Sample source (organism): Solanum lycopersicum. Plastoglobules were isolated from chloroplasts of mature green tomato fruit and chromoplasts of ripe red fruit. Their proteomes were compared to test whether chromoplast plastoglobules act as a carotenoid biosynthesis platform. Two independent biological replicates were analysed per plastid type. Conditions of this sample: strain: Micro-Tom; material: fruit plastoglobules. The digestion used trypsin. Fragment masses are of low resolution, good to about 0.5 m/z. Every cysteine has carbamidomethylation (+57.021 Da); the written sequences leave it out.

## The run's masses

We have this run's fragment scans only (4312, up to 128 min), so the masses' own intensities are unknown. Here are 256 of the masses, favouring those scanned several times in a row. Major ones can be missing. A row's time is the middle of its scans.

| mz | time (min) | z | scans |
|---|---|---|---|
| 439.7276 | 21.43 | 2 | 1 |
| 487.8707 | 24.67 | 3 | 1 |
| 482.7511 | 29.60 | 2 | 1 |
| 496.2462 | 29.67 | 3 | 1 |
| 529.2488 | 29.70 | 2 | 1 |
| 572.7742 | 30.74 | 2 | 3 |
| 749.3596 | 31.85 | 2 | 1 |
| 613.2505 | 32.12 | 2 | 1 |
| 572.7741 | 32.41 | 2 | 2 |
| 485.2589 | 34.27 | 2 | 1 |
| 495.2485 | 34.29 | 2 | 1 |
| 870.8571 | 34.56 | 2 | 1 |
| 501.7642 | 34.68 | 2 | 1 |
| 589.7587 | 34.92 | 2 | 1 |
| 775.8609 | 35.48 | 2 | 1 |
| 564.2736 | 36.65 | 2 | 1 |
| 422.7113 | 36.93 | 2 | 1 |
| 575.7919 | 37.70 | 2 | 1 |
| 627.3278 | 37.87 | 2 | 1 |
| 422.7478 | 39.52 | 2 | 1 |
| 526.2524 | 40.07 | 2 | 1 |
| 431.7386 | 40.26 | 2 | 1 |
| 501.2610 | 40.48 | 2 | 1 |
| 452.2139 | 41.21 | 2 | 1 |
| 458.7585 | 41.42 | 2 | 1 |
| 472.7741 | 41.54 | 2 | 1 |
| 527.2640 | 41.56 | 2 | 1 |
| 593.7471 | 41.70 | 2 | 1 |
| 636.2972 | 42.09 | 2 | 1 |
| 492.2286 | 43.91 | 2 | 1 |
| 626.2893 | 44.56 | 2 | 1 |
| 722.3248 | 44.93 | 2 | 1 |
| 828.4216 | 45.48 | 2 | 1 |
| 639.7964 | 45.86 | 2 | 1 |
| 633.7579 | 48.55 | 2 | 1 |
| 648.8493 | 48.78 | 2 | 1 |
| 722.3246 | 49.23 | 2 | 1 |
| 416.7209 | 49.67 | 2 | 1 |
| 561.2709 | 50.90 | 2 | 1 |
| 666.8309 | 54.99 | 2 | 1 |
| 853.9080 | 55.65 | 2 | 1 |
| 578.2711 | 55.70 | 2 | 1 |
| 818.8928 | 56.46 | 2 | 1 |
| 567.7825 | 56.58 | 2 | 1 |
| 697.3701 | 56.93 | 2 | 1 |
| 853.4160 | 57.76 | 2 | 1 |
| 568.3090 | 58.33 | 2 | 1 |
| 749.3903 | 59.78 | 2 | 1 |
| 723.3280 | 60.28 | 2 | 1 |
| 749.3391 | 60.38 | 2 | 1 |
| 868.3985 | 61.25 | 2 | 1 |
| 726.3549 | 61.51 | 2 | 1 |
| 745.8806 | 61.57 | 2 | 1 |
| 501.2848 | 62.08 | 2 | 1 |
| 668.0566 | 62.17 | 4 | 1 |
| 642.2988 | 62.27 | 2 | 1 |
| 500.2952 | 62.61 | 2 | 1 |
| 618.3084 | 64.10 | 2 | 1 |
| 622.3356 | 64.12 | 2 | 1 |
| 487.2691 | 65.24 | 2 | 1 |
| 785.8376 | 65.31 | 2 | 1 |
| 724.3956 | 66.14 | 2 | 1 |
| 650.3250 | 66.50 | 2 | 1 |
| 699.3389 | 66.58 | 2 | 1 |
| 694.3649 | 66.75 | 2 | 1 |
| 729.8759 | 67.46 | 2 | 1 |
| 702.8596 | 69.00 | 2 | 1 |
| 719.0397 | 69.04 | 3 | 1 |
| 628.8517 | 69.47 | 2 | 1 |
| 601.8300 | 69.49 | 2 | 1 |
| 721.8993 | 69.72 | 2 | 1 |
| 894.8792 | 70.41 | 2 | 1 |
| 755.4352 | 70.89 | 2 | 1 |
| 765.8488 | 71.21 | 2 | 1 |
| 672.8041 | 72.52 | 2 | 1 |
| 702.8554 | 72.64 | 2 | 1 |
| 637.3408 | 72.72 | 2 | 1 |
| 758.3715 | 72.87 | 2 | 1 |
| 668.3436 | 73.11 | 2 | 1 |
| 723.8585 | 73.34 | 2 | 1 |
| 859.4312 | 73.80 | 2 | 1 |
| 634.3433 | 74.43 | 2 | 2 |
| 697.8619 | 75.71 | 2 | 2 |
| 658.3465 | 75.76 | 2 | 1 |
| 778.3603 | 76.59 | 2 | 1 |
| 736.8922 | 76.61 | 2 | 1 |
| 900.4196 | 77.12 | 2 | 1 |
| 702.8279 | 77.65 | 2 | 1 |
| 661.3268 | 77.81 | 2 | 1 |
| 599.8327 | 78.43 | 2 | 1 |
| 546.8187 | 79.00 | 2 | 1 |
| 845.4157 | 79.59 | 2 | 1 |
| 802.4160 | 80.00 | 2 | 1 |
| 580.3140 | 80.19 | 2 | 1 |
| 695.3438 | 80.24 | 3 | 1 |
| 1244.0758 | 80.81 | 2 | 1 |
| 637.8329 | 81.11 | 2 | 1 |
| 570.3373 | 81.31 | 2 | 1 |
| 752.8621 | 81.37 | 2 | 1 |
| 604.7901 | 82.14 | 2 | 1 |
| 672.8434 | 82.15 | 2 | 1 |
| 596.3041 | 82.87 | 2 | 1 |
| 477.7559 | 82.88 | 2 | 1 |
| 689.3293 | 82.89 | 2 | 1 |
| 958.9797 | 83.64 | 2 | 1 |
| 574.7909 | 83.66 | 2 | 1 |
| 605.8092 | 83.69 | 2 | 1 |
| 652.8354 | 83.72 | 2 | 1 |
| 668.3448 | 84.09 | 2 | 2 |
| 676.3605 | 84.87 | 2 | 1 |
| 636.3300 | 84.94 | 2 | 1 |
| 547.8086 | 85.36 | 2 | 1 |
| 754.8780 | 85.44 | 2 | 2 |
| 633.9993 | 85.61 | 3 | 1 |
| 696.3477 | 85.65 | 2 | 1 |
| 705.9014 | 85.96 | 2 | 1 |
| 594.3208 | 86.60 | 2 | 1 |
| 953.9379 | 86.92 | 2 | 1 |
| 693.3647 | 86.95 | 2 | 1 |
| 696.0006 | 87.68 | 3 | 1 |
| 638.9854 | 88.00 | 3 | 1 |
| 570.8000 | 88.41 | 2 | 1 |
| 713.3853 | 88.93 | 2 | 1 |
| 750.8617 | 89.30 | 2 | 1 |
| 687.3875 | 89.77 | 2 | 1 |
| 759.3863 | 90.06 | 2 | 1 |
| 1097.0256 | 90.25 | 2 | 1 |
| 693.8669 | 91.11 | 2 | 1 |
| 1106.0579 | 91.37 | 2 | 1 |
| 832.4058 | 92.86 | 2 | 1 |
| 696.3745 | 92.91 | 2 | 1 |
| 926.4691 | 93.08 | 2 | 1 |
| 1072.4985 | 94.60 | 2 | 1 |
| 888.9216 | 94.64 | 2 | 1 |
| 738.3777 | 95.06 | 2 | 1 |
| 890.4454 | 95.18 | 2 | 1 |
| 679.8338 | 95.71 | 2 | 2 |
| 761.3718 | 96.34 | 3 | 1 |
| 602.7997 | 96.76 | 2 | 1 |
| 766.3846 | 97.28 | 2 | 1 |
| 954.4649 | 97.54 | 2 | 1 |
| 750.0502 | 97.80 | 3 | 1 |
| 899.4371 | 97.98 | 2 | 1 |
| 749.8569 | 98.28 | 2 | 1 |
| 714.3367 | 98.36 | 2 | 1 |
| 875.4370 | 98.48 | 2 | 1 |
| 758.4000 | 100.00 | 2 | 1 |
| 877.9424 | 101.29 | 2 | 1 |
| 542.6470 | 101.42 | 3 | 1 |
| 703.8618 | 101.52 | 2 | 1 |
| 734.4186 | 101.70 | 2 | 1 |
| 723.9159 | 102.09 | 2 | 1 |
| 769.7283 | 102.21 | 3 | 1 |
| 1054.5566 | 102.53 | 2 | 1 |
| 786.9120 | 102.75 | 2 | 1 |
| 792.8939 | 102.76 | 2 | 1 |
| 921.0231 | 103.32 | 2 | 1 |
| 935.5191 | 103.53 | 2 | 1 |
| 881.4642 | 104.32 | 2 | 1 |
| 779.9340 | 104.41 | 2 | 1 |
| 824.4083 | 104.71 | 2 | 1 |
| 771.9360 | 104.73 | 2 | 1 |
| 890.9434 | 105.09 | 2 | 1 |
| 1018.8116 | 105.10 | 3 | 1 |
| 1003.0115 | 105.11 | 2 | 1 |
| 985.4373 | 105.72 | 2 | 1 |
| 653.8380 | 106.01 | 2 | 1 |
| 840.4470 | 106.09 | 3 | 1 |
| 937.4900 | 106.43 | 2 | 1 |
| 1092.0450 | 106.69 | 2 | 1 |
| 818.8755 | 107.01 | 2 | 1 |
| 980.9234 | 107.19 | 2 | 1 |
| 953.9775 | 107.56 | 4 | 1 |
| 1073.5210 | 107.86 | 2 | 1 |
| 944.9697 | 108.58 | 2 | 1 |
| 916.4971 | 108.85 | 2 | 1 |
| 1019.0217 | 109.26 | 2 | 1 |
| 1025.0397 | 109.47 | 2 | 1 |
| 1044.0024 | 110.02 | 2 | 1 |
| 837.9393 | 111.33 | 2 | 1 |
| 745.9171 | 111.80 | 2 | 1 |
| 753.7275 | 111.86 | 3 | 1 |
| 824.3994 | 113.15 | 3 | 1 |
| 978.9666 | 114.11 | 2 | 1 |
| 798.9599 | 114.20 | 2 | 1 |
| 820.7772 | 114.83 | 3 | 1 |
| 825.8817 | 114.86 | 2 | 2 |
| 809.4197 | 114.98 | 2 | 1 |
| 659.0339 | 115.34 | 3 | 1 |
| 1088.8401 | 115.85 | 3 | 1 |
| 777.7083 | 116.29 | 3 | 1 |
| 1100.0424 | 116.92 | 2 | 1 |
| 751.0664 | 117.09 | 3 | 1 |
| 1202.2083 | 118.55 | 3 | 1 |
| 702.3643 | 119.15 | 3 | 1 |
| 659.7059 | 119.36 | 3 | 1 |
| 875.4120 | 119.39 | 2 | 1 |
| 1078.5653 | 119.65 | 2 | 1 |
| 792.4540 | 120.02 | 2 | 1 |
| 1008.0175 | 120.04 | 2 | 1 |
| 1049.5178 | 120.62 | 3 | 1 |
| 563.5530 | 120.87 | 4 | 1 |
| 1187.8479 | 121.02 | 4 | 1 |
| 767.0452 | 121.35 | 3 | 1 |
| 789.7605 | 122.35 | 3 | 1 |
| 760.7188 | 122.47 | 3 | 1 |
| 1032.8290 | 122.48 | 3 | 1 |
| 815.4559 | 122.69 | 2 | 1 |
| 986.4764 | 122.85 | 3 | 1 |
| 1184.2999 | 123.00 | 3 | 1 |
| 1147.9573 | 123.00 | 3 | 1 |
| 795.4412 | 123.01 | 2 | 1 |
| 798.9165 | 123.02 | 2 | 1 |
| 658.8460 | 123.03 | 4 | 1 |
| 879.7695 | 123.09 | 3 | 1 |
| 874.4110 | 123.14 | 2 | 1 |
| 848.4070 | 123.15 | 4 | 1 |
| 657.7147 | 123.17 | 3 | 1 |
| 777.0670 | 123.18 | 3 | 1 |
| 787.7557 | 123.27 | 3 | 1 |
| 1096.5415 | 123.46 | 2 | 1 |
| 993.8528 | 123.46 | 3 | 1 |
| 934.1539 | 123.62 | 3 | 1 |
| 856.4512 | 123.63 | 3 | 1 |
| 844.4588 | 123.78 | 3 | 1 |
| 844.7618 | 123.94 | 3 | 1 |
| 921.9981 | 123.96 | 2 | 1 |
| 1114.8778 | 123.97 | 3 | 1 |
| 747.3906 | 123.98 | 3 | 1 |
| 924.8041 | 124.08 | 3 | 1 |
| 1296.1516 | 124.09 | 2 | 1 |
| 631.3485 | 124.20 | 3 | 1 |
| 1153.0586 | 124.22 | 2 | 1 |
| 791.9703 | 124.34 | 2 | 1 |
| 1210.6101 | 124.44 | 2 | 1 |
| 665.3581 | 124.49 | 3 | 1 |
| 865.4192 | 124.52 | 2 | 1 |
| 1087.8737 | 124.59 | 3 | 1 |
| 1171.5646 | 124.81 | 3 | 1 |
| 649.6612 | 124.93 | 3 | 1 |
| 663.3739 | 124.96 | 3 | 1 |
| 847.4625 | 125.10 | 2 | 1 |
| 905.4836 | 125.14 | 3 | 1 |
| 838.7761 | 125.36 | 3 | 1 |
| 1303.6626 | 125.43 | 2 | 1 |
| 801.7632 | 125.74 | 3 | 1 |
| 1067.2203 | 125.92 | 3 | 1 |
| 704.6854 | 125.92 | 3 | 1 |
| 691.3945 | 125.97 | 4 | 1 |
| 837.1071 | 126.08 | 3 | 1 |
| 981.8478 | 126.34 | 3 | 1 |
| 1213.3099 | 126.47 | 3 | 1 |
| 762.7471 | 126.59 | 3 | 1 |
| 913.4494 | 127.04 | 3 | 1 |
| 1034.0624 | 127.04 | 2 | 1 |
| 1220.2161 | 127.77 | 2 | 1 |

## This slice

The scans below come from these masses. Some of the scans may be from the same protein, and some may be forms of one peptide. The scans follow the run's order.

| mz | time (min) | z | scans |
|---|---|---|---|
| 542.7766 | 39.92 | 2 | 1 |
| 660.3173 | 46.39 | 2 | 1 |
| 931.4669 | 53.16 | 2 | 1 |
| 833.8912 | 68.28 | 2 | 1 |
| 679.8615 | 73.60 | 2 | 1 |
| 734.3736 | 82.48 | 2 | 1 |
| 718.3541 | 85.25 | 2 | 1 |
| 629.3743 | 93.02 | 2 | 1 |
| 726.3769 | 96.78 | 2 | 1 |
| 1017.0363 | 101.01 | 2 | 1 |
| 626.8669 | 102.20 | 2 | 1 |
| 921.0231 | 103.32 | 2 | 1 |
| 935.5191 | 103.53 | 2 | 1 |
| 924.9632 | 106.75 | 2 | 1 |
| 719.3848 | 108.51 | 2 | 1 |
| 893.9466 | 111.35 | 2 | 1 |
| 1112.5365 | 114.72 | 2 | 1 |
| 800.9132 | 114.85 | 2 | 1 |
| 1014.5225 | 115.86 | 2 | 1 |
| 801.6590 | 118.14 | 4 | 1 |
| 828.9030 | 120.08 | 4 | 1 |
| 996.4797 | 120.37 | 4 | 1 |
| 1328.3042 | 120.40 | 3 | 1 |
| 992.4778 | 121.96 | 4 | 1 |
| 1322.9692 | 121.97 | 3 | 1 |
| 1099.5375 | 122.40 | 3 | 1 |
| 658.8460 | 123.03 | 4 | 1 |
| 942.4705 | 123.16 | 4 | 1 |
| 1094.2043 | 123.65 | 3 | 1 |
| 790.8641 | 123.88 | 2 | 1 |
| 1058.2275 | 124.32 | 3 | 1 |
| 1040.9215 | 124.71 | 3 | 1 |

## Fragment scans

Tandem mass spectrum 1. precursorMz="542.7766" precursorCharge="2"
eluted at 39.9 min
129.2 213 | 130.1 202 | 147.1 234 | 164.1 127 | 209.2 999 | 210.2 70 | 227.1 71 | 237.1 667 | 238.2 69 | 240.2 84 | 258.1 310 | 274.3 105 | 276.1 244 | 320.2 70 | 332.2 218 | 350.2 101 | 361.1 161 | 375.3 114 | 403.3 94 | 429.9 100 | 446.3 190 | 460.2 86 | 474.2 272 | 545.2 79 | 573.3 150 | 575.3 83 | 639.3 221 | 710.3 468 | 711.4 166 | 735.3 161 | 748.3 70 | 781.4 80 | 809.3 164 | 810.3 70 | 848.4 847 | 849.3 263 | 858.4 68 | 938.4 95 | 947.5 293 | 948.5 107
Sequence: HVLCEAVEK 99%
Fragment assignments: 129.2 y1-18 | 147.1 y1 | 209.2 a2 | 237.1 b2 | 258.1 y2-18 | 276.1 y2 | 320.2 b5^2 | 332.2 b3-18 | 350.2 b3 | 375.3 y3 | 446.3 y4 | 474.2 y8^2 | 575.3 y5 | 639.3 b5 | 710.3 b6 | 711.4 b6 isotope | 735.3 y6 | 781.4 a7 | 809.3 b7 | 810.3 b7 isotope | 848.4 y7 | 849.3 y7 isotope | 938.4 b8 | 947.5 y8 | 948.5 y8 isotope

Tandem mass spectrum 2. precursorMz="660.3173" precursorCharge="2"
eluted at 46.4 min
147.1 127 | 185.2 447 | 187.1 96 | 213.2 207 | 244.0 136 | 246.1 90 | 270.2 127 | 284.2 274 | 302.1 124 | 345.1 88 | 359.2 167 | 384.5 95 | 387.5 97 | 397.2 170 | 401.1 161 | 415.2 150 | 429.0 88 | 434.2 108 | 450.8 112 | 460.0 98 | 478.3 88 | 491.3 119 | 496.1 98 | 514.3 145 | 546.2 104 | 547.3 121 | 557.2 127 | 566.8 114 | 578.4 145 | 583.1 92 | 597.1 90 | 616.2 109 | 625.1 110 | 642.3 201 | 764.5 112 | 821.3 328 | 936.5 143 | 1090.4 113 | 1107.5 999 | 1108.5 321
Sequence: IVGNDGGESCALK 99%
Fragment assignments: 147.1 y1 | 185.2 a2 | 213.2 b2 | 270.2 b3 | 491.3 y4 | 578.4 y5 | 764.5 y7 | 821.3 y8 | 936.5 y9 | 1107.5 y11 | 1108.5 y11 isotope

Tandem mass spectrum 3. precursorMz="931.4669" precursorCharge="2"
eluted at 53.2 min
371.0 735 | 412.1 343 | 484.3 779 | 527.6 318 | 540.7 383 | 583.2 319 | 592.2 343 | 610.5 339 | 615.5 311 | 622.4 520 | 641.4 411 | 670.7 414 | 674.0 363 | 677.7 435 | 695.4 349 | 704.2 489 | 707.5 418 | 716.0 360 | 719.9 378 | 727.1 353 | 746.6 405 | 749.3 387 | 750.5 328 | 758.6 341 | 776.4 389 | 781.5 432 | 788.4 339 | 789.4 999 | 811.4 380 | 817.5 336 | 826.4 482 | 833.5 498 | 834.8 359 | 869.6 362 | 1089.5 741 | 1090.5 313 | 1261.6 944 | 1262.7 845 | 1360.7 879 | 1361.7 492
Sequence: DATTIVGDGSTQEAVNKR 90%
Fragment assignments: 484.3 b5-18 | 583.2 b6-18 | 1089.5 y10 | 1090.5 y10 isotope | 1261.6 y12 | 1262.7 y12 isotope | 1360.7 y13 | 1361.7 y13 isotope

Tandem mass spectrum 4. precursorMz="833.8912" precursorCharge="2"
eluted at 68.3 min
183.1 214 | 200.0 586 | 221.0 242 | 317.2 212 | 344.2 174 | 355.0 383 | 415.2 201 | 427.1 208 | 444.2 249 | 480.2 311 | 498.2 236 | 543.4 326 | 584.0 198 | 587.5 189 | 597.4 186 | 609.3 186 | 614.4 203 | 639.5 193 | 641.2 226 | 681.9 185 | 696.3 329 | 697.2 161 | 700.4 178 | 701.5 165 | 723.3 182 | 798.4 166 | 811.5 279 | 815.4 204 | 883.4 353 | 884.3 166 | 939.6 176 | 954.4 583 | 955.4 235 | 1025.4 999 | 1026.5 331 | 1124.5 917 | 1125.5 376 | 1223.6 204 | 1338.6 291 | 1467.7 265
Sequence: AQEDVVAACNEYGIK 99%
Fragment assignments: 183.1 b2-17 | 200.0 b2 | 317.2 y3 | 427.1 b4-17 | 444.2 b4 | 480.2 y4 | 543.4 b5 | 609.3 y5 | 614.4 a6 | 696.3 b7-17 | 697.2 b7-17 isotope | 723.3 y6 | 798.4 y14^2 | 883.4 y7 | 884.3 y7 isotope | 954.4 y8 | 955.4 y8 isotope | 1025.4 y9 | 1026.5 y9 isotope | 1124.5 y10 | 1125.5 y10 isotope | 1223.6 y11 | 1338.6 y12 | 1467.7 y13

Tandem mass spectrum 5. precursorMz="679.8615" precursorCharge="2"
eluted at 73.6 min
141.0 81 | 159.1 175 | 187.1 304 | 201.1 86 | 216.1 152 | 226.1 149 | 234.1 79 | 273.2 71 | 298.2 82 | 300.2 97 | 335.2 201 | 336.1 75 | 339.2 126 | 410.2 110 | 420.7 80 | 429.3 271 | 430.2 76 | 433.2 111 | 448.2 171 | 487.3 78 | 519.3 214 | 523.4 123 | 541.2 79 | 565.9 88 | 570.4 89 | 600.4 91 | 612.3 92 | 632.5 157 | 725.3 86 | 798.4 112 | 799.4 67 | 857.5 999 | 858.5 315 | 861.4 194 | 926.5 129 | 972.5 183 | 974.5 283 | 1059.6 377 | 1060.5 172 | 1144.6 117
Sequence: GEISDPQLALTSK 99%
Fragment assignments: 159.1 a2 | 187.1 b2 | 216.1 y2-18 | 234.1 y2 | 300.2 b3 | 335.2 y3 | 429.3 y8^2 | 448.2 y4 | 519.3 y5 | 632.5 y6 | 857.5 y8 | 858.5 y8 isotope | 972.5 y9 | 1059.6 y10 | 1060.5 y10 isotope

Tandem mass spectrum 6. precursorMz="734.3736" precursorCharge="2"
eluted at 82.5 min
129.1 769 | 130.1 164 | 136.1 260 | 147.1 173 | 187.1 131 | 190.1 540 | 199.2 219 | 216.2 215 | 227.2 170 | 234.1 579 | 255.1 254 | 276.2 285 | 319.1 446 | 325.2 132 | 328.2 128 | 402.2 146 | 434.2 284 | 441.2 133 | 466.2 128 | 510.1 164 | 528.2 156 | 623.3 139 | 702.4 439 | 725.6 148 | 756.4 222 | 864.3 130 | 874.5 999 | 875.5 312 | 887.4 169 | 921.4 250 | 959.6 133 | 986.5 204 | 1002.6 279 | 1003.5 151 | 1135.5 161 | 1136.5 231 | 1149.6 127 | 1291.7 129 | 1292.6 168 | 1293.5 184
Sequence: [Acetyl]-M[Oxidation]EFKPTEISISK 99%
Fragment assignments: 129.1 y1-18 | 147.1 y1 | 190.1 b1 | 216.2 y2-18 | 234.1 y2 | 319.1 b2 | 434.2 y4 | 466.2 b3 | 725.6 parent-18^2 | 874.5 y8 | 875.5 y8 isotope | 921.4 b7 | 1002.6 y9 | 1003.5 y9 isotope | 1149.6 y10

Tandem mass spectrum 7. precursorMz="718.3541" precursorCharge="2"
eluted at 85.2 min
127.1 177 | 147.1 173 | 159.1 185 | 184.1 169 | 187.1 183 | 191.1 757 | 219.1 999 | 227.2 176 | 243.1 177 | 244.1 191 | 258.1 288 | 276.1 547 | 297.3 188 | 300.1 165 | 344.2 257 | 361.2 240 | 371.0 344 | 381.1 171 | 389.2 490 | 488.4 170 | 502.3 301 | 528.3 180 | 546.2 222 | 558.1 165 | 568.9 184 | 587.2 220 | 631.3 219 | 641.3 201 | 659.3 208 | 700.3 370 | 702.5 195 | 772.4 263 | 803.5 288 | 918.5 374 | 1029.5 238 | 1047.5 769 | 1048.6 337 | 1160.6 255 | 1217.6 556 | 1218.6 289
Sequence: M[Oxidation]AGIEDTAELLEK 99%
Fragment assignments: 147.1 y1 | 191.1 a2 | 219.1 b2 | 258.1 b3-18 | 276.1 b3 or y2 | 361.2 a4 | 389.2 y3 or b4 | 502.3 y4 | 631.3 y5 | 702.5 y6 | 803.5 y7 | 918.5 y8 | 1029.5 y9-18 or b10-18 | 1047.5 y9 | 1048.6 y9 isotope | 1160.6 y10 | 1217.6 y11 | 1218.6 y11 isotope

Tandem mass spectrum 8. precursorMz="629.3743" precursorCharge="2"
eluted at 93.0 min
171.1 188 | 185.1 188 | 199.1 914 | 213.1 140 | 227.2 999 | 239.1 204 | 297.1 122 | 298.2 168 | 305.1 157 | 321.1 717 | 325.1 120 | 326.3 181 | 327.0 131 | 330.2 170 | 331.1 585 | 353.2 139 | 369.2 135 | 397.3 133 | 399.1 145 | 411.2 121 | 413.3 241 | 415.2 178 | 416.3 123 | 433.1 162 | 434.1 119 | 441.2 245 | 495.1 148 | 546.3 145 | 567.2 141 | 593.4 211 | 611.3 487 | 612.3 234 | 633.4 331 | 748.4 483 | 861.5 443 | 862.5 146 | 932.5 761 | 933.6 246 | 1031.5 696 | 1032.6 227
Sequence: LLVALDSIQSAK 99%
Fragment assignments: 199.1 a2 | 227.2 b2 | 298.2 a3 | 305.1 y3 | 326.3 b3 | 369.2 a4 | 397.3 b4 | 415.2 y4-18 | 433.1 y4 | 546.3 y5 | 633.4 y6 | 748.4 y7 | 861.5 y8 | 862.5 y8 isotope | 932.5 y9 | 933.6 y9 isotope | 1031.5 y10 | 1032.6 y10 isotope

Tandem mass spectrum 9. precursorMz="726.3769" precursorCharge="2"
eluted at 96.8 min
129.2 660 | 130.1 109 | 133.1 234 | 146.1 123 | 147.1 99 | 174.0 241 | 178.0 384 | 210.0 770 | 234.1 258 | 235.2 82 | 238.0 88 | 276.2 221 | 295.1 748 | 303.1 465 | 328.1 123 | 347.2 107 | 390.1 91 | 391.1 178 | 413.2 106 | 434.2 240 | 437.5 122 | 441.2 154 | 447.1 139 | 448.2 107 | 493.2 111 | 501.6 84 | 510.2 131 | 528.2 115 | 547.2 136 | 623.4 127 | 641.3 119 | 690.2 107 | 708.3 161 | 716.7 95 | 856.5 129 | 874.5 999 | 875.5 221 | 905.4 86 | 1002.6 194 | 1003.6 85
Compared with scan 6, the neutral mass is about 15.99 Da lighter. Shared peaks include that scan's y1, y2, y4, y8 and y9. Moved by the same mass: scan 6's b1 to 174.0, b2 to 303.1, b7 to 905.4.
Sequence: [Acetyl]-MEFKPTEISISK 99%
Fragment assignments: 129.2 y1-18 | 146.1 a1 | 147.1 y1 | 174.0 b1 | 234.1 y2 | 303.1 b2 | 347.2 y3 | 434.2 y4 | 547.2 y5 | 856.5 y8-18 | 874.5 y8 | 875.5 y8 isotope | 905.4 b7 | 1002.6 y9 | 1003.6 y9 isotope

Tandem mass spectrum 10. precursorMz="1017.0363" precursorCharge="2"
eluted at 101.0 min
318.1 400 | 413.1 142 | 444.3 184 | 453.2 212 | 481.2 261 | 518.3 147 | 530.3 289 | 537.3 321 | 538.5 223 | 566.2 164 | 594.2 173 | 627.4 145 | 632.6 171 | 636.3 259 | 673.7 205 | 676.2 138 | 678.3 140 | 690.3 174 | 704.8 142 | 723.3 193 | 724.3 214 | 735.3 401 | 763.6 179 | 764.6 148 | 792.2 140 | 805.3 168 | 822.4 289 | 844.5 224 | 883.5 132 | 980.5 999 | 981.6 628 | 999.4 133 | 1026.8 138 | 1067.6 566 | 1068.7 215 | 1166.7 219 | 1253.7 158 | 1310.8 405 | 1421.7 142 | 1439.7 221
Sequence: LGM[Oxidation]YIEGSVSPPLNDVVVK 99%
Fragment assignments: 318.1 b3 | 444.3 y4 | 453.2 a4 | 481.2 b4 | 566.2 a5 | 594.2 b5 | 627.4 y12^2 | 723.3 b6 | 883.5 y8 | 980.5 y9 | 981.6 y9 isotope | 1067.6 y10 | 1068.7 y10 isotope | 1166.7 y11 | 1253.7 y12 | 1310.8 y13 | 1421.7 y14-18 | 1439.7 y14

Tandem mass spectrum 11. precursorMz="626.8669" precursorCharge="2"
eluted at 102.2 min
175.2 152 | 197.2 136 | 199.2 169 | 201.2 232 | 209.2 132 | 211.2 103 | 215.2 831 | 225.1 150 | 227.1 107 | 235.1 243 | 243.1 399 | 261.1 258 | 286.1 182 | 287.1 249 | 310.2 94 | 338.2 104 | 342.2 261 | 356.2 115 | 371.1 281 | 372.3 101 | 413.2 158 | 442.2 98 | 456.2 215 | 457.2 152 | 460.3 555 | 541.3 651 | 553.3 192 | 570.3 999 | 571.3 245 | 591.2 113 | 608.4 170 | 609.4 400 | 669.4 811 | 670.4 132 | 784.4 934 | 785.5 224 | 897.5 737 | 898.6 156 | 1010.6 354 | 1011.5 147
Sequence: EIIIDVPLANR 99%
Fragment assignments: 175.2 y1 | 215.2 a2 | 225.1 b2-18 | 243.1 b2 | 286.1 y5^2 | 338.2 b3-18 | 342.2 y3-18 | 356.2 b3 | 456.2 y4-17 | 553.3 y5-17 or y10-18^2 | 570.3 y5 | 571.3 y5 isotope | 669.4 y6 | 670.4 y6 isotope | 784.4 y7 | 785.5 y7 isotope | 897.5 y8 | 898.6 y8 isotope | 1010.6 y9 | 1011.5 y9 isotope

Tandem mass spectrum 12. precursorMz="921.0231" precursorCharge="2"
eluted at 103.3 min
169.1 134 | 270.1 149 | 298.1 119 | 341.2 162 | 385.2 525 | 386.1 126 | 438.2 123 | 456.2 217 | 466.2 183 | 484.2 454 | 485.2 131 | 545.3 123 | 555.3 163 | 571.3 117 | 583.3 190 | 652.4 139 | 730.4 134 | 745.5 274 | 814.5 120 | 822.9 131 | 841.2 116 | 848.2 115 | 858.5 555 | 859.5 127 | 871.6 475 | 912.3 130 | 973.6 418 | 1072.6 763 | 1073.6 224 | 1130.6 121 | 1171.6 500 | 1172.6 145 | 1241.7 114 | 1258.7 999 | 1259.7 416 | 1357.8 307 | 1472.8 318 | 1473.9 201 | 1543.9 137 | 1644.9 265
Sequence: VPTADVSVVDLTVRLEK 99%
Fragment assignments: 169.1 a2 | 270.1 a3 | 298.1 b3 | 341.2 a4 | 456.2 a5 | 466.2 b5-18 | 484.2 b5 | 485.2 b5 isotope | 545.3 y4 | 555.3 a6 | 583.3 b6 | 652.4 b7-18 | 745.5 y6 | 822.9 y15^2 | 848.2 b16^2 | 858.5 y7 | 859.5 y7 isotope | 871.6 y16^2 | 912.3 parent-18^2 | 973.6 y8 | 1072.6 y9 | 1073.6 y9 isotope | 1171.6 y10 | 1172.6 y10 isotope | 1241.7 y11-17 | 1258.7 y11 | 1259.7 y11 isotope | 1357.8 y12 | 1472.8 y13 | 1473.9 y13 isotope | 1543.9 y14 | 1644.9 y15

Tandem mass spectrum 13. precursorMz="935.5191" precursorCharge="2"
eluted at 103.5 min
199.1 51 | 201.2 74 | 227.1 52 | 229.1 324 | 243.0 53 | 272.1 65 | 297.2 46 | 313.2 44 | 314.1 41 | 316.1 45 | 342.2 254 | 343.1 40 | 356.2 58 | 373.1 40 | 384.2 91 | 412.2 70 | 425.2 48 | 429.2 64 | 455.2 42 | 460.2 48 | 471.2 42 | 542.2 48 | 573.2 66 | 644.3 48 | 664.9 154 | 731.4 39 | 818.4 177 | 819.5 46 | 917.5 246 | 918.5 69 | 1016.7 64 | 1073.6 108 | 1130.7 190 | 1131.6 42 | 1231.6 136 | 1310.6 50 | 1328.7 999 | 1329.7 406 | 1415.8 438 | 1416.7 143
Sequence: VELLSPTGGVVSSALSTPR 99%
Fragment assignments: 201.2 a2 | 229.1 b2 | 272.1 y2 | 342.2 b3 | 356.2 y3-17 | 373.1 y3 | 455.2 b4 | 460.2 y4 | 542.2 b5 | 644.3 y6 | 664.9 y14^2 | 731.4 y7 | 818.4 y8 | 819.5 y8 isotope | 917.5 y9 | 918.5 y9 isotope | 1016.7 y10 | 1073.6 y11 | 1130.7 y12 | 1131.6 y12 isotope | 1231.6 y13 | 1310.6 y14-18 | 1328.7 y14 | 1329.7 y14 isotope | 1415.8 y15 | 1416.7 y15 isotope

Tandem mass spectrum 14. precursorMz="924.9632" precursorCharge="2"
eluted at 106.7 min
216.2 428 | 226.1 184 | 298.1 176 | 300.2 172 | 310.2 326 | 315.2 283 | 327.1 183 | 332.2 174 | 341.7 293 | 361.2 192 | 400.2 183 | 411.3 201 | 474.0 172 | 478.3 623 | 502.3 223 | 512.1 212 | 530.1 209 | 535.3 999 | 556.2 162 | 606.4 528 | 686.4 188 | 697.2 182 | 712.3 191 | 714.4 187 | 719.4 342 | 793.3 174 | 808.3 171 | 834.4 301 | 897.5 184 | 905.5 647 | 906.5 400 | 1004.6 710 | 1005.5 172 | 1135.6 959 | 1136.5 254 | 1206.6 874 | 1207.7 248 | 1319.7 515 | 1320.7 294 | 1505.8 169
Sequence: SQQGELAMVADLAGPAYK 99%
Fragment assignments: 216.2 b2 | 310.2 y2 | 327.1 b3-17 | 478.3 y4 | 502.3 a5 | 512.1 b5-18 | 530.1 b5 | 535.3 y5 | 606.4 y6 | 686.4 a7 | 714.4 b7 | 719.4 y7 | 834.4 y8 | 905.5 y9 | 906.5 y9 isotope | 1004.6 y10 | 1005.5 y10 isotope | 1135.6 y11 | 1136.5 y11 isotope | 1206.6 y12 | 1207.7 y12 isotope | 1319.7 y13 | 1320.7 y13 isotope | 1505.8 y15

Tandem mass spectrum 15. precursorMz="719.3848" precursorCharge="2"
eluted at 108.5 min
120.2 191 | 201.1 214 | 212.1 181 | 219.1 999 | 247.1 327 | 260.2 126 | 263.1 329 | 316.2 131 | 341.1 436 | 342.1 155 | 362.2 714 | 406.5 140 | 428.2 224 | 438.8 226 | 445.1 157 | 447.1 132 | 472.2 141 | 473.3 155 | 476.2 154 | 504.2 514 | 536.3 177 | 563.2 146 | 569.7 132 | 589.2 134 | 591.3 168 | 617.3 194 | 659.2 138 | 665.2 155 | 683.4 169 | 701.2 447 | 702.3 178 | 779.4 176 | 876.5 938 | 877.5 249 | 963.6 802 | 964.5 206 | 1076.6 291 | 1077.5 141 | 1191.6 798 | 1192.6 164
Sequence: VFDLSPNEYILK 99%
Fragment assignments: 120.2 immonium F | 219.1 a2 | 247.1 b2 | 260.2 y2 | 362.2 b3 | 438.8 y7^2 | 473.3 y8-18^2 | 536.3 y4 | 659.2 b6 | 665.2 y5 | 779.4 y6 | 876.5 y7 | 877.5 y7 isotope | 963.6 y8 | 964.5 y8 isotope | 1076.6 y9 | 1077.5 y9 isotope | 1191.6 y10 | 1192.6 y10 isotope

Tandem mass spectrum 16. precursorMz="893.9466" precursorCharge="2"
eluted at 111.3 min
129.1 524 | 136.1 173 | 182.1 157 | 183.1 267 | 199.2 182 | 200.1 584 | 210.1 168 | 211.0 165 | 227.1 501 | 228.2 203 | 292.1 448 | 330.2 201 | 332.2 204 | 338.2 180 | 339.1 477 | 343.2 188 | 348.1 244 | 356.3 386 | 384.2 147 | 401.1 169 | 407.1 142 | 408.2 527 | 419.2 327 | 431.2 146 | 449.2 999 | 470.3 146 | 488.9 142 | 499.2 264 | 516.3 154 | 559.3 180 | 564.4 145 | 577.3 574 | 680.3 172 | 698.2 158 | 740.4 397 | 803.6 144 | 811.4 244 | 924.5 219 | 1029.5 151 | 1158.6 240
Sequence: QVQCISFIAYKPEGF 99%
Fragment assignments: 136.1 immonium Y | 200.1 a2 | 210.1 b2-18 | 228.2 b2 | 338.2 b3-18 | 339.1 b3-17 | 356.3 b3 | 431.2 y4-18 | 449.2 y4 | 499.2 b4-17 | 516.3 b4 | 559.3 y5-18 | 577.3 y5 | 698.2 b6-18 | 740.4 y6 | 811.4 y7 | 924.5 y8 | 1029.5 b9-18 | 1158.6 y10

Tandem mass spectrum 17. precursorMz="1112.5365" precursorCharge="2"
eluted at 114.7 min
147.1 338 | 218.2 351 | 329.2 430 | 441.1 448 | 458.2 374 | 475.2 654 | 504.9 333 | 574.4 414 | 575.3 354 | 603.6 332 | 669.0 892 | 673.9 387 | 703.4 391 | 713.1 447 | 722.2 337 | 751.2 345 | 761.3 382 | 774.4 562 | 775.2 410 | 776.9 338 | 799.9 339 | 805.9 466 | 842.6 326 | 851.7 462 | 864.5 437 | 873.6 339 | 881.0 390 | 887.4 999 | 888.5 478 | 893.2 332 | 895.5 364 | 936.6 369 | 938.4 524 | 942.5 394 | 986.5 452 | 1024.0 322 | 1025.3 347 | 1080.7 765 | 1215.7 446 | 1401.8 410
Sequence: LPM[Oxidation]FGCTDATQVLAEVQEAK 99%
Fragment assignments: 147.1 y1 | 218.2 y2 | 475.2 y4 | 574.4 y5 | 703.4 y6 | 722.2 b6 | 774.4 y7 | 887.4 y8 | 888.5 y8 isotope | 938.4 b8 | 986.5 y9 | 1215.7 y11 | 1401.8 y13

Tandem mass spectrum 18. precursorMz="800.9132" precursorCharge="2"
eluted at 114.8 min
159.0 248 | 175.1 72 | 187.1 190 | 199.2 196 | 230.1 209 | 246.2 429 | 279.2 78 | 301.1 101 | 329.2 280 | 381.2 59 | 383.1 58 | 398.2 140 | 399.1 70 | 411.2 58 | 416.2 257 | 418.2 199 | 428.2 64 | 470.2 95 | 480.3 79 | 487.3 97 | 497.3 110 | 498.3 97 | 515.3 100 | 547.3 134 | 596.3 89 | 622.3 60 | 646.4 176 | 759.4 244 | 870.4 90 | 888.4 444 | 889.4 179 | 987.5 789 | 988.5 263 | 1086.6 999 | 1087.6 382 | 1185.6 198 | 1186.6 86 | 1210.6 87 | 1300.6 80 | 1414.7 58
Sequence: SVNDVVVEIVEGDAR 99%
Fragment assignments: 159.0 a2 | 175.1 y1 | 187.1 b2 | 246.2 y2 | 301.1 b3 | 398.2 b4-18 | 416.2 b4 | 418.2 y4 | 487.3 a5 | 497.3 b5-18 | 515.3 b5 | 547.3 y5 | 596.3 b6-18 | 646.4 y6 | 759.4 y7 | 870.4 y8-18 | 888.4 y8 | 889.4 y8 isotope | 987.5 y9 | 988.5 y9 isotope | 1086.6 y10 | 1087.6 y10 isotope | 1185.6 y11 | 1186.6 y11 isotope | 1300.6 y12 | 1414.7 y13

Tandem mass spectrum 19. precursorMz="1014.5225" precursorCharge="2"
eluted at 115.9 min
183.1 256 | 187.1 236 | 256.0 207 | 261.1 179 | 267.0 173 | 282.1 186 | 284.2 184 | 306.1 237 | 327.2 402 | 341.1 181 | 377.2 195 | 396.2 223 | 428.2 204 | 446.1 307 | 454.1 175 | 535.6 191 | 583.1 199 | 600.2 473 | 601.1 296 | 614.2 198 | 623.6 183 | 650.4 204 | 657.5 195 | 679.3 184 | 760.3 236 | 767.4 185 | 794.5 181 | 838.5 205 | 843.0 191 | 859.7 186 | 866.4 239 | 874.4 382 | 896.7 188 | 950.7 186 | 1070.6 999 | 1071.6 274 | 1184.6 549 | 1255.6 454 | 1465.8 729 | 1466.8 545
Sequence: SVSAFAPIANPVNCPWGLK 90%
Fragment assignments: 187.1 b2 | 256.0 b3-18 | 327.2 b4-18 | 600.2 y5 | 760.3 y6 | 874.4 y7 | 1070.6 y9 | 1071.6 y9 isotope | 1184.6 y10 | 1255.6 y11 | 1465.8 y13 | 1466.8 y13 isotope

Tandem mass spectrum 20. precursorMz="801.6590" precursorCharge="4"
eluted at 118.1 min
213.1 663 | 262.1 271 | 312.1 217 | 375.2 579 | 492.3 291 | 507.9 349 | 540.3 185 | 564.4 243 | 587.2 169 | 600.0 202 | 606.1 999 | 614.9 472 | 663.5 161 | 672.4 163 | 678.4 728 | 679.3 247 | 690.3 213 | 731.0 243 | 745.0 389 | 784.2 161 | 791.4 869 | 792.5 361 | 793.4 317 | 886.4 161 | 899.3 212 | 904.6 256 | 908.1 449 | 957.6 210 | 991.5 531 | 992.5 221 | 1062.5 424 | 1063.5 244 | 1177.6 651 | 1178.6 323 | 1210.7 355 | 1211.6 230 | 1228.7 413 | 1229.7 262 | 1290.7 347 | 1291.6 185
Sequence: HSIGASHPVQLTPYNPDVLDASILWTESR 99%
Fragment assignments: 262.1 y2 | 492.3 y4 | 507.9 b10^2 | 564.4 b11^2 | 614.9 b12^2 | 663.5 b13^2 | 672.4 b7-18 | 678.4 y5 | 679.3 y5 isotope | 690.3 b7 | 745.0 b14^2 | 791.4 y6 | 792.5 y6 isotope | 886.4 b9 | 904.6 y7 | 908.1 b17^2 | 957.6 b18^2 | 991.5 y8 | 992.5 y8 isotope | 1062.5 y9 | 1063.5 y9 isotope | 1177.6 y10 | 1178.6 y10 isotope | 1210.7 b12-18 | 1228.7 b12 | 1229.7 b12 isotope | 1290.7 y11 | 1291.6 y11 isotope

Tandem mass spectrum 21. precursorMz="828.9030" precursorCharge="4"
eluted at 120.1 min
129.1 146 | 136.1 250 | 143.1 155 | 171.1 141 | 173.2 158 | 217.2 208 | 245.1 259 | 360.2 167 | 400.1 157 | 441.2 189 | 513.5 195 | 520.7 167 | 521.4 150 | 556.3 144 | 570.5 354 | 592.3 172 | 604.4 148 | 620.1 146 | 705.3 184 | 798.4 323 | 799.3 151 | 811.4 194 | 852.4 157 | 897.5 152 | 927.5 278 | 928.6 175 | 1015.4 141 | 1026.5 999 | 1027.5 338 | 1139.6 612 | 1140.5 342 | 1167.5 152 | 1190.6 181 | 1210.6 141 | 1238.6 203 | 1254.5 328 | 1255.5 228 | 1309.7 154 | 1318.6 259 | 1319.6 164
Sequence: VALQRDDVELVAVNDPFISTDYM[Oxidation]TYM[Oxidation]FK 90%
Fragment assignments: 129.1 y1-18 | 136.1 immonium Y | 143.1 a2 | 171.1 b2 | 441.2 y3 | 570.5 b10^2 | 604.4 y4 | 620.1 b11^2 | 705.3 y5 | 798.4 b7 | 799.3 b7 isotope | 852.4 y6 | 897.5 b8 | 1015.4 y7 | 1026.5 b9 | 1027.5 b9 isotope | 1139.6 b10 | 1140.5 b10 isotope | 1210.6 a11 | 1238.6 b11 | 1309.7 b12 | 1318.6 y10 | 1319.6 y10 isotope

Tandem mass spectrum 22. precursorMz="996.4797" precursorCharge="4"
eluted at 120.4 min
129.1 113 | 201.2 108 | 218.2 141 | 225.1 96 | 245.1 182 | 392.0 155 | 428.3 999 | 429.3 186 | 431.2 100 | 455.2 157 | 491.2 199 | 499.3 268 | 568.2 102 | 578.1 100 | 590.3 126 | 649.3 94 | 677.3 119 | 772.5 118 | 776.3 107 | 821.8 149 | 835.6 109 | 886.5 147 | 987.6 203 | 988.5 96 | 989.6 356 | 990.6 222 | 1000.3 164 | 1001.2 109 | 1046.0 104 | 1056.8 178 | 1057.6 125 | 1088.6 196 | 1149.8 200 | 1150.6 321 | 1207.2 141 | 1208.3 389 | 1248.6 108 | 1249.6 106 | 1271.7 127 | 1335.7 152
Sequence: DAPM[Oxidation]FVVGVNENEYKPELDIVSNASCTTNCLAPLAK 90%
Fragment assignments: 129.1 y1-18 | 201.2 y2-17 | 218.2 y2 | 428.3 y4 | 429.3 y4 isotope | 431.2 b4 | 499.3 y5 | 578.1 b5 | 649.3 a6 | 677.3 b6 | 772.5 y7 | 776.3 b7 | 886.5 y8 | 987.6 y9 | 988.5 y9 isotope | 1088.6 y10 | 1248.6 y11 | 1249.6 y11 isotope | 1335.7 y12

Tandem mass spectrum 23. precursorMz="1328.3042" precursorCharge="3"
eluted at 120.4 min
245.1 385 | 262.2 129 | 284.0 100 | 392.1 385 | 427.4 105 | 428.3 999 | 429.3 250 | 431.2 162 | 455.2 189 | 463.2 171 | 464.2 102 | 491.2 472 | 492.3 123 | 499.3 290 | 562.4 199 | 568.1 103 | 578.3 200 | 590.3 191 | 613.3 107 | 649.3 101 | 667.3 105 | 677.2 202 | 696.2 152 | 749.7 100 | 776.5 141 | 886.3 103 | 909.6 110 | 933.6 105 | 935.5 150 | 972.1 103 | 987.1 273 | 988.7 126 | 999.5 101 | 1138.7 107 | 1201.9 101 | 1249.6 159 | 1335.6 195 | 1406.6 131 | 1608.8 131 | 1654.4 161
The same neutral mass as scan 22, at another charge and at about the same time. Recurring here: that scan's b4, b5, b6, b7, y4, y5, y8 and y12.
Sequence: DAPM[Oxidation]FVVGVNENEYKPELDIVSNASCTTNCLAPLAK 90%
Fragment assignments: 284.0 b3 | 428.3 y4 | 429.3 y4 isotope | 431.2 b4 | 499.3 y5 | 578.3 b5 | 649.3 a6 | 677.2 b6 | 776.5 b7 | 886.3 y8 | 1201.9 y22^2 | 1335.6 y12 | 1406.6 y13

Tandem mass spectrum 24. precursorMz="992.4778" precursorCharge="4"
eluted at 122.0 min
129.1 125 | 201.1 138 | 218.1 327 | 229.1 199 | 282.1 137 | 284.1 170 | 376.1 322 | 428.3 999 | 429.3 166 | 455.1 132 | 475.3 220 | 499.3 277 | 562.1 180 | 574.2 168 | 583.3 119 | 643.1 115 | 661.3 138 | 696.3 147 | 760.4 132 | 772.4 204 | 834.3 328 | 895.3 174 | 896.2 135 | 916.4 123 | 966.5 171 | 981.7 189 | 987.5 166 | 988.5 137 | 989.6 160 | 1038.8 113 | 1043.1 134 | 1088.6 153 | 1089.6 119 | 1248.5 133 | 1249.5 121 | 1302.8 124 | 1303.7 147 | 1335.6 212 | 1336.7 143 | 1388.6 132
Against scan 22, the neutral mass is about 16.01 Da lighter. The peaks in common include that scan's y2, y4, y5, y7, y9, y10, y11 and y12. Shifted by that mass: scan 22's b5 to 562.1, b6 to 661.3, b7 to 760.4.
Sequence: DAPMFVVGVNENEYKPELDIVSNASCTTNCLAPLAK 90%
Fragment assignments: 129.1 y1-18 | 201.1 y2-17 | 218.1 y2 | 284.1 b3 | 428.3 y4 | 429.3 y4 isotope | 499.3 y5 | 562.1 b5 | 661.3 b6 | 760.4 b7 | 772.4 y7 | 916.4 b9 | 987.5 y9 | 1088.6 y10 | 1089.6 y10 isotope | 1248.5 y11 | 1249.5 y11 isotope | 1335.6 y12 | 1336.7 y12 isotope | 1388.6 y13-18

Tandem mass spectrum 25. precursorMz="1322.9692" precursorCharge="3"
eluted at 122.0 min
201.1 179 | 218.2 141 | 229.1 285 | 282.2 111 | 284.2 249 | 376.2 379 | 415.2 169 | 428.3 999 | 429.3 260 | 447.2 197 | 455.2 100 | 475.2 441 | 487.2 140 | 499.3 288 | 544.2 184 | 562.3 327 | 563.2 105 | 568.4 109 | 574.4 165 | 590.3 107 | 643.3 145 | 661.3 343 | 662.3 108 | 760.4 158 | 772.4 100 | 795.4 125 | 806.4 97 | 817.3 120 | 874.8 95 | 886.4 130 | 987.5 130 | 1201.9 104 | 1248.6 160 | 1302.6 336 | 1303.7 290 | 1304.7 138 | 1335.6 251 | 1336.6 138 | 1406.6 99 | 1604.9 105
The same neutral mass as scan 24, in a different charge state and at about the same time. Shared peaks include that scan's b7, y2, y4, y5, y7, y9, y11 and y12.
Sequence: DAPMFVVGVNENEYKPELDIVSNASCTTNCLAPLAK 90%
Fragment assignments: 201.1 y2-17 | 218.2 y2 | 284.2 b3 | 415.2 b4 | 428.3 y4 | 429.3 y4 isotope | 499.3 y5 | 544.2 b5-18 | 562.3 b5 | 563.2 b5 isotope | 643.3 b6-18 | 661.3 b6 | 662.3 b6 isotope | 760.4 b7 | 772.4 y7 | 817.3 b8 | 886.4 y8 | 987.5 y9 | 1201.9 y22^2 | 1248.6 y11 | 1335.6 y12 | 1336.6 y12 isotope | 1406.6 y13

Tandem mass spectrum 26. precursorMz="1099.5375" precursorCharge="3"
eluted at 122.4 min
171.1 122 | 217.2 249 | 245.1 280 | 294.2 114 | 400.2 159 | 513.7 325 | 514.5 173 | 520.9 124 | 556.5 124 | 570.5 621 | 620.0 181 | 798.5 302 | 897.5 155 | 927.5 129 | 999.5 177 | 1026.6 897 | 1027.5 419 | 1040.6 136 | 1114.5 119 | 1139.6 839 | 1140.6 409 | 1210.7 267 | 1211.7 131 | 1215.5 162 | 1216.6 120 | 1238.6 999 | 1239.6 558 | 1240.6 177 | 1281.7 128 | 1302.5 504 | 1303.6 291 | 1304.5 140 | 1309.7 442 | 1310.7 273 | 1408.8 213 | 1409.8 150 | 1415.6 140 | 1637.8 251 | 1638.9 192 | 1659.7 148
Relative to scan 21, the neutral mass is about 15.99 Da lighter. Recurring here: scan 21's b7, b8, b9, b10, b10^2, b11, b11^2 and b12. Moved by the same mass: that scan's y7 to 999.5, y10 to 1302.5.
Sequence: VALQRDDVELVAVNDPFISTDYM[Oxidation]TYMFK 70% or VALQRDDVELVAVNDPFISTDYMTYM[Oxidation]FK 30%
Fragment assignments under the best match: 171.1 b2 | 294.2 y2 | 513.7 b9^2 | 570.5 b10^2 | 620.0 b11^2 | 798.5 b7 | 897.5 b8 | 999.5 y7 | 1026.6 b9 | 1027.5 b9 isotope | 1114.5 y8 | 1139.6 b10 | 1140.6 b10 isotope | 1210.7 a11 | 1215.5 y9 | 1216.6 y9 isotope | 1238.6 b11 | 1239.6 b11 isotope | 1281.7 a12 | 1302.5 y10 | 1303.6 y10 isotope | 1309.7 b12 | 1310.7 b12 isotope | 1408.8 b13 | 1409.8 b13 isotope | 1415.6 y11 | 1637.8 b15 | 1638.9 b15 isotope | 1659.7 y13

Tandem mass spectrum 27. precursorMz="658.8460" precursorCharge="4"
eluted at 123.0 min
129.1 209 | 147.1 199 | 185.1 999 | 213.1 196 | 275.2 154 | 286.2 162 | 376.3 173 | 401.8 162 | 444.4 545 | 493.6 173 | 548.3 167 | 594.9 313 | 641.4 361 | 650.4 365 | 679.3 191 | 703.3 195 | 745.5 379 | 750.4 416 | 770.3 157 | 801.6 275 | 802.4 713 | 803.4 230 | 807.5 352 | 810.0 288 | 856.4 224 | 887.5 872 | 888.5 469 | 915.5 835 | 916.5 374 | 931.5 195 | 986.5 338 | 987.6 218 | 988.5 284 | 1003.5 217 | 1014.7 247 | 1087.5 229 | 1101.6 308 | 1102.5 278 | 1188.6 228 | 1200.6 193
Sequence: VINDRFGIVEGLMTTVHAMTATQK 99%
Fragment assignments: 129.1 y1-18 | 147.1 y1 | 185.1 a2 | 213.1 b2 | 275.2 y2 | 376.3 y3 | 401.8 b7^2 | 444.4 y8^2 | 548.3 y5 | 594.9 y11^2 | 679.3 y6 | 745.5 y14^2 or b6 | 750.4 y7 | 802.4 b7 | 803.4 b7 isotope | 807.5 y22^3 | 810.0 y15^2 | 887.5 y8 | 888.5 y8 isotope | 915.5 b8 | 916.5 b8 isotope | 986.5 y9 | 987.6 y9 isotope | 1014.7 b9 | 1087.5 y10 | 1188.6 y11 | 1200.6 b11

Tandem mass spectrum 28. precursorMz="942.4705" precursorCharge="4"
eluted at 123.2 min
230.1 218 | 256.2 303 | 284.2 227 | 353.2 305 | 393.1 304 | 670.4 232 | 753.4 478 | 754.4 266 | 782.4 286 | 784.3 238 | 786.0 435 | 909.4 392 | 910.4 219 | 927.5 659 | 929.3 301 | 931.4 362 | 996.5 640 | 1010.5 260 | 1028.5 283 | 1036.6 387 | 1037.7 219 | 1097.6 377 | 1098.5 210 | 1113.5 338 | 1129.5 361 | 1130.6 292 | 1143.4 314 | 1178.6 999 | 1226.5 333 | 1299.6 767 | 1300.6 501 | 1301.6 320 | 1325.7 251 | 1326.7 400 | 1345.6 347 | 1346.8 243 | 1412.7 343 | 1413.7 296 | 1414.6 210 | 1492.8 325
Sequence: AVTVFGIRNPEDIPWGEAGADFVVESTGVFTDKDK 90%
Fragment assignments: 670.4 b7-18 | 753.4 y6 | 754.4 y6 isotope | 786.0 y22^3 | 909.4 y8 | 910.4 y8 isotope | 996.5 b19-18^2 | 1010.5 y9 | 1036.6 y20^2 | 1097.6 y10 | 1129.5 y21^2 | 1226.5 y11 | 1299.6 b12 | 1300.6 b12 isotope | 1325.7 y12 | 1326.7 b25-18^2 | 1412.7 b13 | 1413.7 b13 isotope | 1492.8 b14-17

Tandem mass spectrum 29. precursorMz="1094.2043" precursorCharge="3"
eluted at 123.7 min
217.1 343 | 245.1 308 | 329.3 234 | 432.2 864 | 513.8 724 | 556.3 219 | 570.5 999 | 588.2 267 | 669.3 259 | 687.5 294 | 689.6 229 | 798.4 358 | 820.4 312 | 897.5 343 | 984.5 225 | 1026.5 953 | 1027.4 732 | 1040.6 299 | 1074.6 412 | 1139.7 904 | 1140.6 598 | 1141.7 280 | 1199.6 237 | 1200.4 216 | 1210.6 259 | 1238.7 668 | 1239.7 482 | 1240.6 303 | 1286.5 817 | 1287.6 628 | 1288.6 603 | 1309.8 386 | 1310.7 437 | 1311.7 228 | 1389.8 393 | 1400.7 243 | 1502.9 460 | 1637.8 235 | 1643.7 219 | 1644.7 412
Compared with scan 21, this peptide measures about 31.99 Da lighter. Recurring here: that scan's b7, b8, b9, b10, b10^2, b11 and b12. Moved by the same mass: that scan's y6 to 820.4, y10 to 1286.5.
Sequence: VALQRDDVELVAVNDPFISTDYMTYMFK 90%
Fragment assignments: 513.8 b9^2 | 570.5 b10^2 | 588.2 y4 | 798.4 b7 | 820.4 y6 | 897.5 b8 | 1026.5 b9 | 1027.4 b9 isotope | 1139.7 b10 | 1140.6 b10 isotope | 1199.6 y9 | 1200.4 y9 isotope | 1210.6 a11 | 1238.7 b11 | 1239.7 b11 isotope | 1286.5 y10 | 1287.6 y10 isotope | 1309.8 b12 | 1637.8 b15 | 1643.7 y13

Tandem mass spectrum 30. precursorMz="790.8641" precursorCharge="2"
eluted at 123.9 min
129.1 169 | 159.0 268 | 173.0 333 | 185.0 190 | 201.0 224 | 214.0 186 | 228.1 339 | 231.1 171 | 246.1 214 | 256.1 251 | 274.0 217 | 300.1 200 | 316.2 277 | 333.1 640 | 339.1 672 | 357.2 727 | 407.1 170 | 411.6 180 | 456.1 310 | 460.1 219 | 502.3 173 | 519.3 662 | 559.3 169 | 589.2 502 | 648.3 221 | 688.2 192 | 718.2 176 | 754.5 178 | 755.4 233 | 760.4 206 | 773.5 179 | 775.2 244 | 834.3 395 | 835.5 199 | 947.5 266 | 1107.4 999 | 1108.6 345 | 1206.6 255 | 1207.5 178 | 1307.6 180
Sequence: DGTTVCLWEWWK 99%
Fragment assignments: 129.1 y1-18 | 159.0 immonium W | 173.0 b2 | 246.1 a3 | 256.1 b3-18 | 274.0 b3 | 316.2 y2-17 | 333.1 y2 | 357.2 b4-18 | 456.1 b5-18 | 502.3 y3-17 | 519.3 y3 | 648.3 y4 | 834.3 y5 | 835.5 y5 isotope | 947.5 y6 | 1107.4 y7 | 1108.6 y7 isotope | 1206.6 y8 | 1207.5 y8 isotope | 1307.6 y9

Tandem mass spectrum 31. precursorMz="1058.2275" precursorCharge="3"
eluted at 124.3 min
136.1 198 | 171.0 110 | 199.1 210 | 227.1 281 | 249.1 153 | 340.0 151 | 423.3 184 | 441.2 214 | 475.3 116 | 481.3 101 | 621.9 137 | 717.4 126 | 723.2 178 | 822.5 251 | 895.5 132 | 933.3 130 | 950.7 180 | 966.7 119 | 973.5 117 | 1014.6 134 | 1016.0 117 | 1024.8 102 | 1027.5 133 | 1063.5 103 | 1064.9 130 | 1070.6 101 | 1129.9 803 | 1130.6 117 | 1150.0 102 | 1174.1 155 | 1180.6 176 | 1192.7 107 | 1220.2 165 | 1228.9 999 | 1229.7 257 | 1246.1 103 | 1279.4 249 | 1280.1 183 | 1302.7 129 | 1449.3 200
Sequence: IYPELTPTPLQLEEDLEQLKVLENGYK 90%
Fragment assignments: 136.1 immonium Y | 249.1 a2 | 475.3 a4 | 481.3 y4 | 717.4 b6 | 723.2 y6 | 822.5 y7 | 950.7 y8 | 1024.8 y17^2 | 1063.5 y9 | 1129.9 y19^2 | 1228.9 y21^2 | 1279.4 y22^2 | 1302.7 y11-18

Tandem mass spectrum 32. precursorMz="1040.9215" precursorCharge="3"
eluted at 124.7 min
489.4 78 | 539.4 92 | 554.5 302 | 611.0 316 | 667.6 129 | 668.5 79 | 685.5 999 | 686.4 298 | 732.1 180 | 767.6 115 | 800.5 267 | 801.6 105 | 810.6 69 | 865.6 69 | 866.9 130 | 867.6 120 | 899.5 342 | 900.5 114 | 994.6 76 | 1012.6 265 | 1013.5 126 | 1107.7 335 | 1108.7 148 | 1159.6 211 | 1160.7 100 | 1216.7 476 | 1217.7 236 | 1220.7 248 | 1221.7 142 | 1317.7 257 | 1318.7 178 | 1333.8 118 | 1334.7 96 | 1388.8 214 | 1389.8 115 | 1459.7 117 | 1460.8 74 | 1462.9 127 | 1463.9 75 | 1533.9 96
Sequence: LAVAGELGRPCPGGTLRVVPLFETVKDLR 35% or something else 65%
Fragment assignments: 867.6 b9 | 1107.7 b11-17 | 1108.7 b11-17 isotope | 1317.7 b14-18 | 1318.7 b14-18 isotope

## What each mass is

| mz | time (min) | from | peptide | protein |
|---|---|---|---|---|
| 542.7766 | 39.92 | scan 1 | HVLCEAVEK | UspA domain-containing protein (A0A3Q7GNF0) |
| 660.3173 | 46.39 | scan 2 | IVGNDGGESCALK | Uncharacterized protein (A0A3Q7GSY1) |
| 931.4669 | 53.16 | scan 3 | DATTIVGDGSTQEAVNKR | RuBisCO large subunit-binding protein subunit beta, chloroplastic (A0A3Q7ECG0) |
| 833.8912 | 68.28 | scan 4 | AQEDVVAACNEYGIK | Phosphoenolpyruvate carboxylase (A0A3Q7FX71) |
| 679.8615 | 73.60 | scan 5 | GEISDPQLALTSK | Outer envelope pore protein 37, chloroplastic (A0A3Q7FY64) |
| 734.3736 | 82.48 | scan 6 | [Acetyl]-M[Oxidation]EFKPTEISISK | S-formylglutathione hydrolase (A0A3Q7FYL1) |
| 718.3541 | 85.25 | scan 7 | M[Oxidation]AGIEDTAELLEK | Phosphoenolpyruvate carboxylase (A0A3Q7FX71) |
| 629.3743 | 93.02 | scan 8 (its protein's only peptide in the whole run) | LLVALDSIQSAK | RCK N-terminal domain-containing protein (A0A3Q7EKS0) (rests on one peptide) |
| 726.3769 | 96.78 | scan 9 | [Acetyl]-MEFKPTEISISK | S-formylglutathione hydrolase (A0A3Q7FYL1) |
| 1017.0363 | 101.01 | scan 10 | LGM[Oxidation]YIEGSVSPPLNDVVVK | Uncharacterized protein (A0A3Q7GSY1) |
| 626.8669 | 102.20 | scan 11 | EIIIDVPLANR | Photosystem I reaction center subunit III (A0A3Q7F386) |
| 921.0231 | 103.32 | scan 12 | VPTADVSVVDLTVRLEK | GAPC2 |
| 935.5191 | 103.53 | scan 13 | VELLSPTGGVVSSALSTPR | Uncharacterized protein (A0A3Q7GSY1) |
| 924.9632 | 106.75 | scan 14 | SQQGELAMVADLAGPAYK | Outer envelope pore protein 37, chloroplastic (A0A3Q7FY64) |
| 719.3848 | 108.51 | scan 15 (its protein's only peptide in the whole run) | VFDLSPNEYILK | Aspartic proteinase (A0A3Q7EX61) (rests on one peptide) |
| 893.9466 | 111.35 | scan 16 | QVQCISFIAYKPEGF | RBCS1 |
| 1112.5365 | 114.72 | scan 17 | LPM[Oxidation]FGCTDATQVLAEVQEAK | RBCS1 (or a close relative) |
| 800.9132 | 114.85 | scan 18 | SVNDVVVEIVEGDAR | UspA domain-containing protein (A0A3Q7GNF0) |
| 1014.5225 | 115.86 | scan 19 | SVSAFAPIANPVNCPWGLK | S-formylglutathione hydrolase (A0A3Q7FYL1) |
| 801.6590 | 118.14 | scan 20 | HSIGASHPVQLTPYNPDVLDASILWTESR | Uncharacterized protein (A0A3Q7EB31) |
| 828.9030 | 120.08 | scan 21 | VALQRDDVELVAVNDPFISTDYM[Oxidation]TYM[Oxidation]FK | GAPC2 |
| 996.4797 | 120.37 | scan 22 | DAPM[Oxidation]FVVGVNENEYKPELDIVSNASCTTNCLAPLAK | GAPC2 |
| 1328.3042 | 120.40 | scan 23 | DAPM[Oxidation]FVVGVNENEYKPELDIVSNASCTTNCLAPLAK | GAPC2 |
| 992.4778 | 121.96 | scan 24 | DAPMFVVGVNENEYKPELDIVSNASCTTNCLAPLAK | GAPC2 |
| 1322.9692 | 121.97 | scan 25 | DAPMFVVGVNENEYKPELDIVSNASCTTNCLAPLAK | GAPC2 |
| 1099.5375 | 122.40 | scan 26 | VALQRDDVELVAVNDPFISTDYM[Oxidation]TYMFK (site uncertain) | GAPC2 |
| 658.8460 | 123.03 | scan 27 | VINDRFGIVEGLMTTVHAMTATQK | GAPC2 |
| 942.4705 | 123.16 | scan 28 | AVTVFGIRNPEDIPWGEAGADFVVESTGVFTDKDK | GAPC2 |
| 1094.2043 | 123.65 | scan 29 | VALQRDDVELVAVNDPFISTDYMTYMFK | GAPC2 |
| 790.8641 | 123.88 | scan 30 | DGTTVCLWEWWK | Uncharacterized protein (A0A3Q7EB31) |
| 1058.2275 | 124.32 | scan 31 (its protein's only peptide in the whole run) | IYPELTPTPLQLEEDLEQLKVLENGYK | CMP-2-keto-3-deoxyoctulosonic acid synthase (A0A3Q7J5Z2) (rests on one peptide) |
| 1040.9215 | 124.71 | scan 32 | LAVAGELGRPCPGGTLRVVPLFETVKDLR (only a guess) | Phosphoenolpyruvate carboxylase (A0A3Q7FX71), if the peptide is right |

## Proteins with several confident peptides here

- Scans 1 and 18: 2 peptides of UspA domain-containing protein (LOC101256975, A0A3Q7GNF0). These scans cover residues 92-115 of its 161 residues.
- Scans 2, 10 and 13: 3 peptides of Uncharacterized protein (A0A3Q7GSY1). These scans cover residues 186-198, 207-225 and 806-824 of its 2120 residues.
- Scans 4 and 7: 2 peptides of Phosphoenolpyruvate carboxylase (A0A3Q7FX71). These scans cover residues 59-71 and 769-783 of its 1088 residues. Scan 32 may belong here too.
- Scans 5 and 14: 2 peptides of Outer envelope pore protein 37, chloroplastic (LOC101254189, A0A3Q7FY64). These scans cover residues 88-100 and 135-152 of its 339 residues.
- Scans 6, 9 and 19: 2 peptides of S-formylglutathione hydrolase (LOC101260331, A0A3Q7FYL1). These scans cover residues 1-12 and 171-189 of its 284 residues.
- Scans 12, 21, 22, 23, 24, 25, 26, 27, 28 and 29: 5 peptides of Glyceraldehyde-3-phosphate dehydrogenase (GAPC2, A0A3Q7GDG7). These scans cover residues 23-50, 77-111, 131-190 and 239-255 of its 338 residues.
- Scans 16 and 17: 2 peptides of Ribulose bisphosphate carboxylase small subunit, chloroplastic 1 (RBCS1, P08706). These scans cover residues 130-149 and 167-181 of its 181 residues. 1 of the peptides could also come from a close relative.
- Scans 20 and 30: 2 peptides of Uncharacterized protein (LOC101055530, A0A3Q7EB31). These scans cover residues 239-267 and 300-311 of its 333 residues.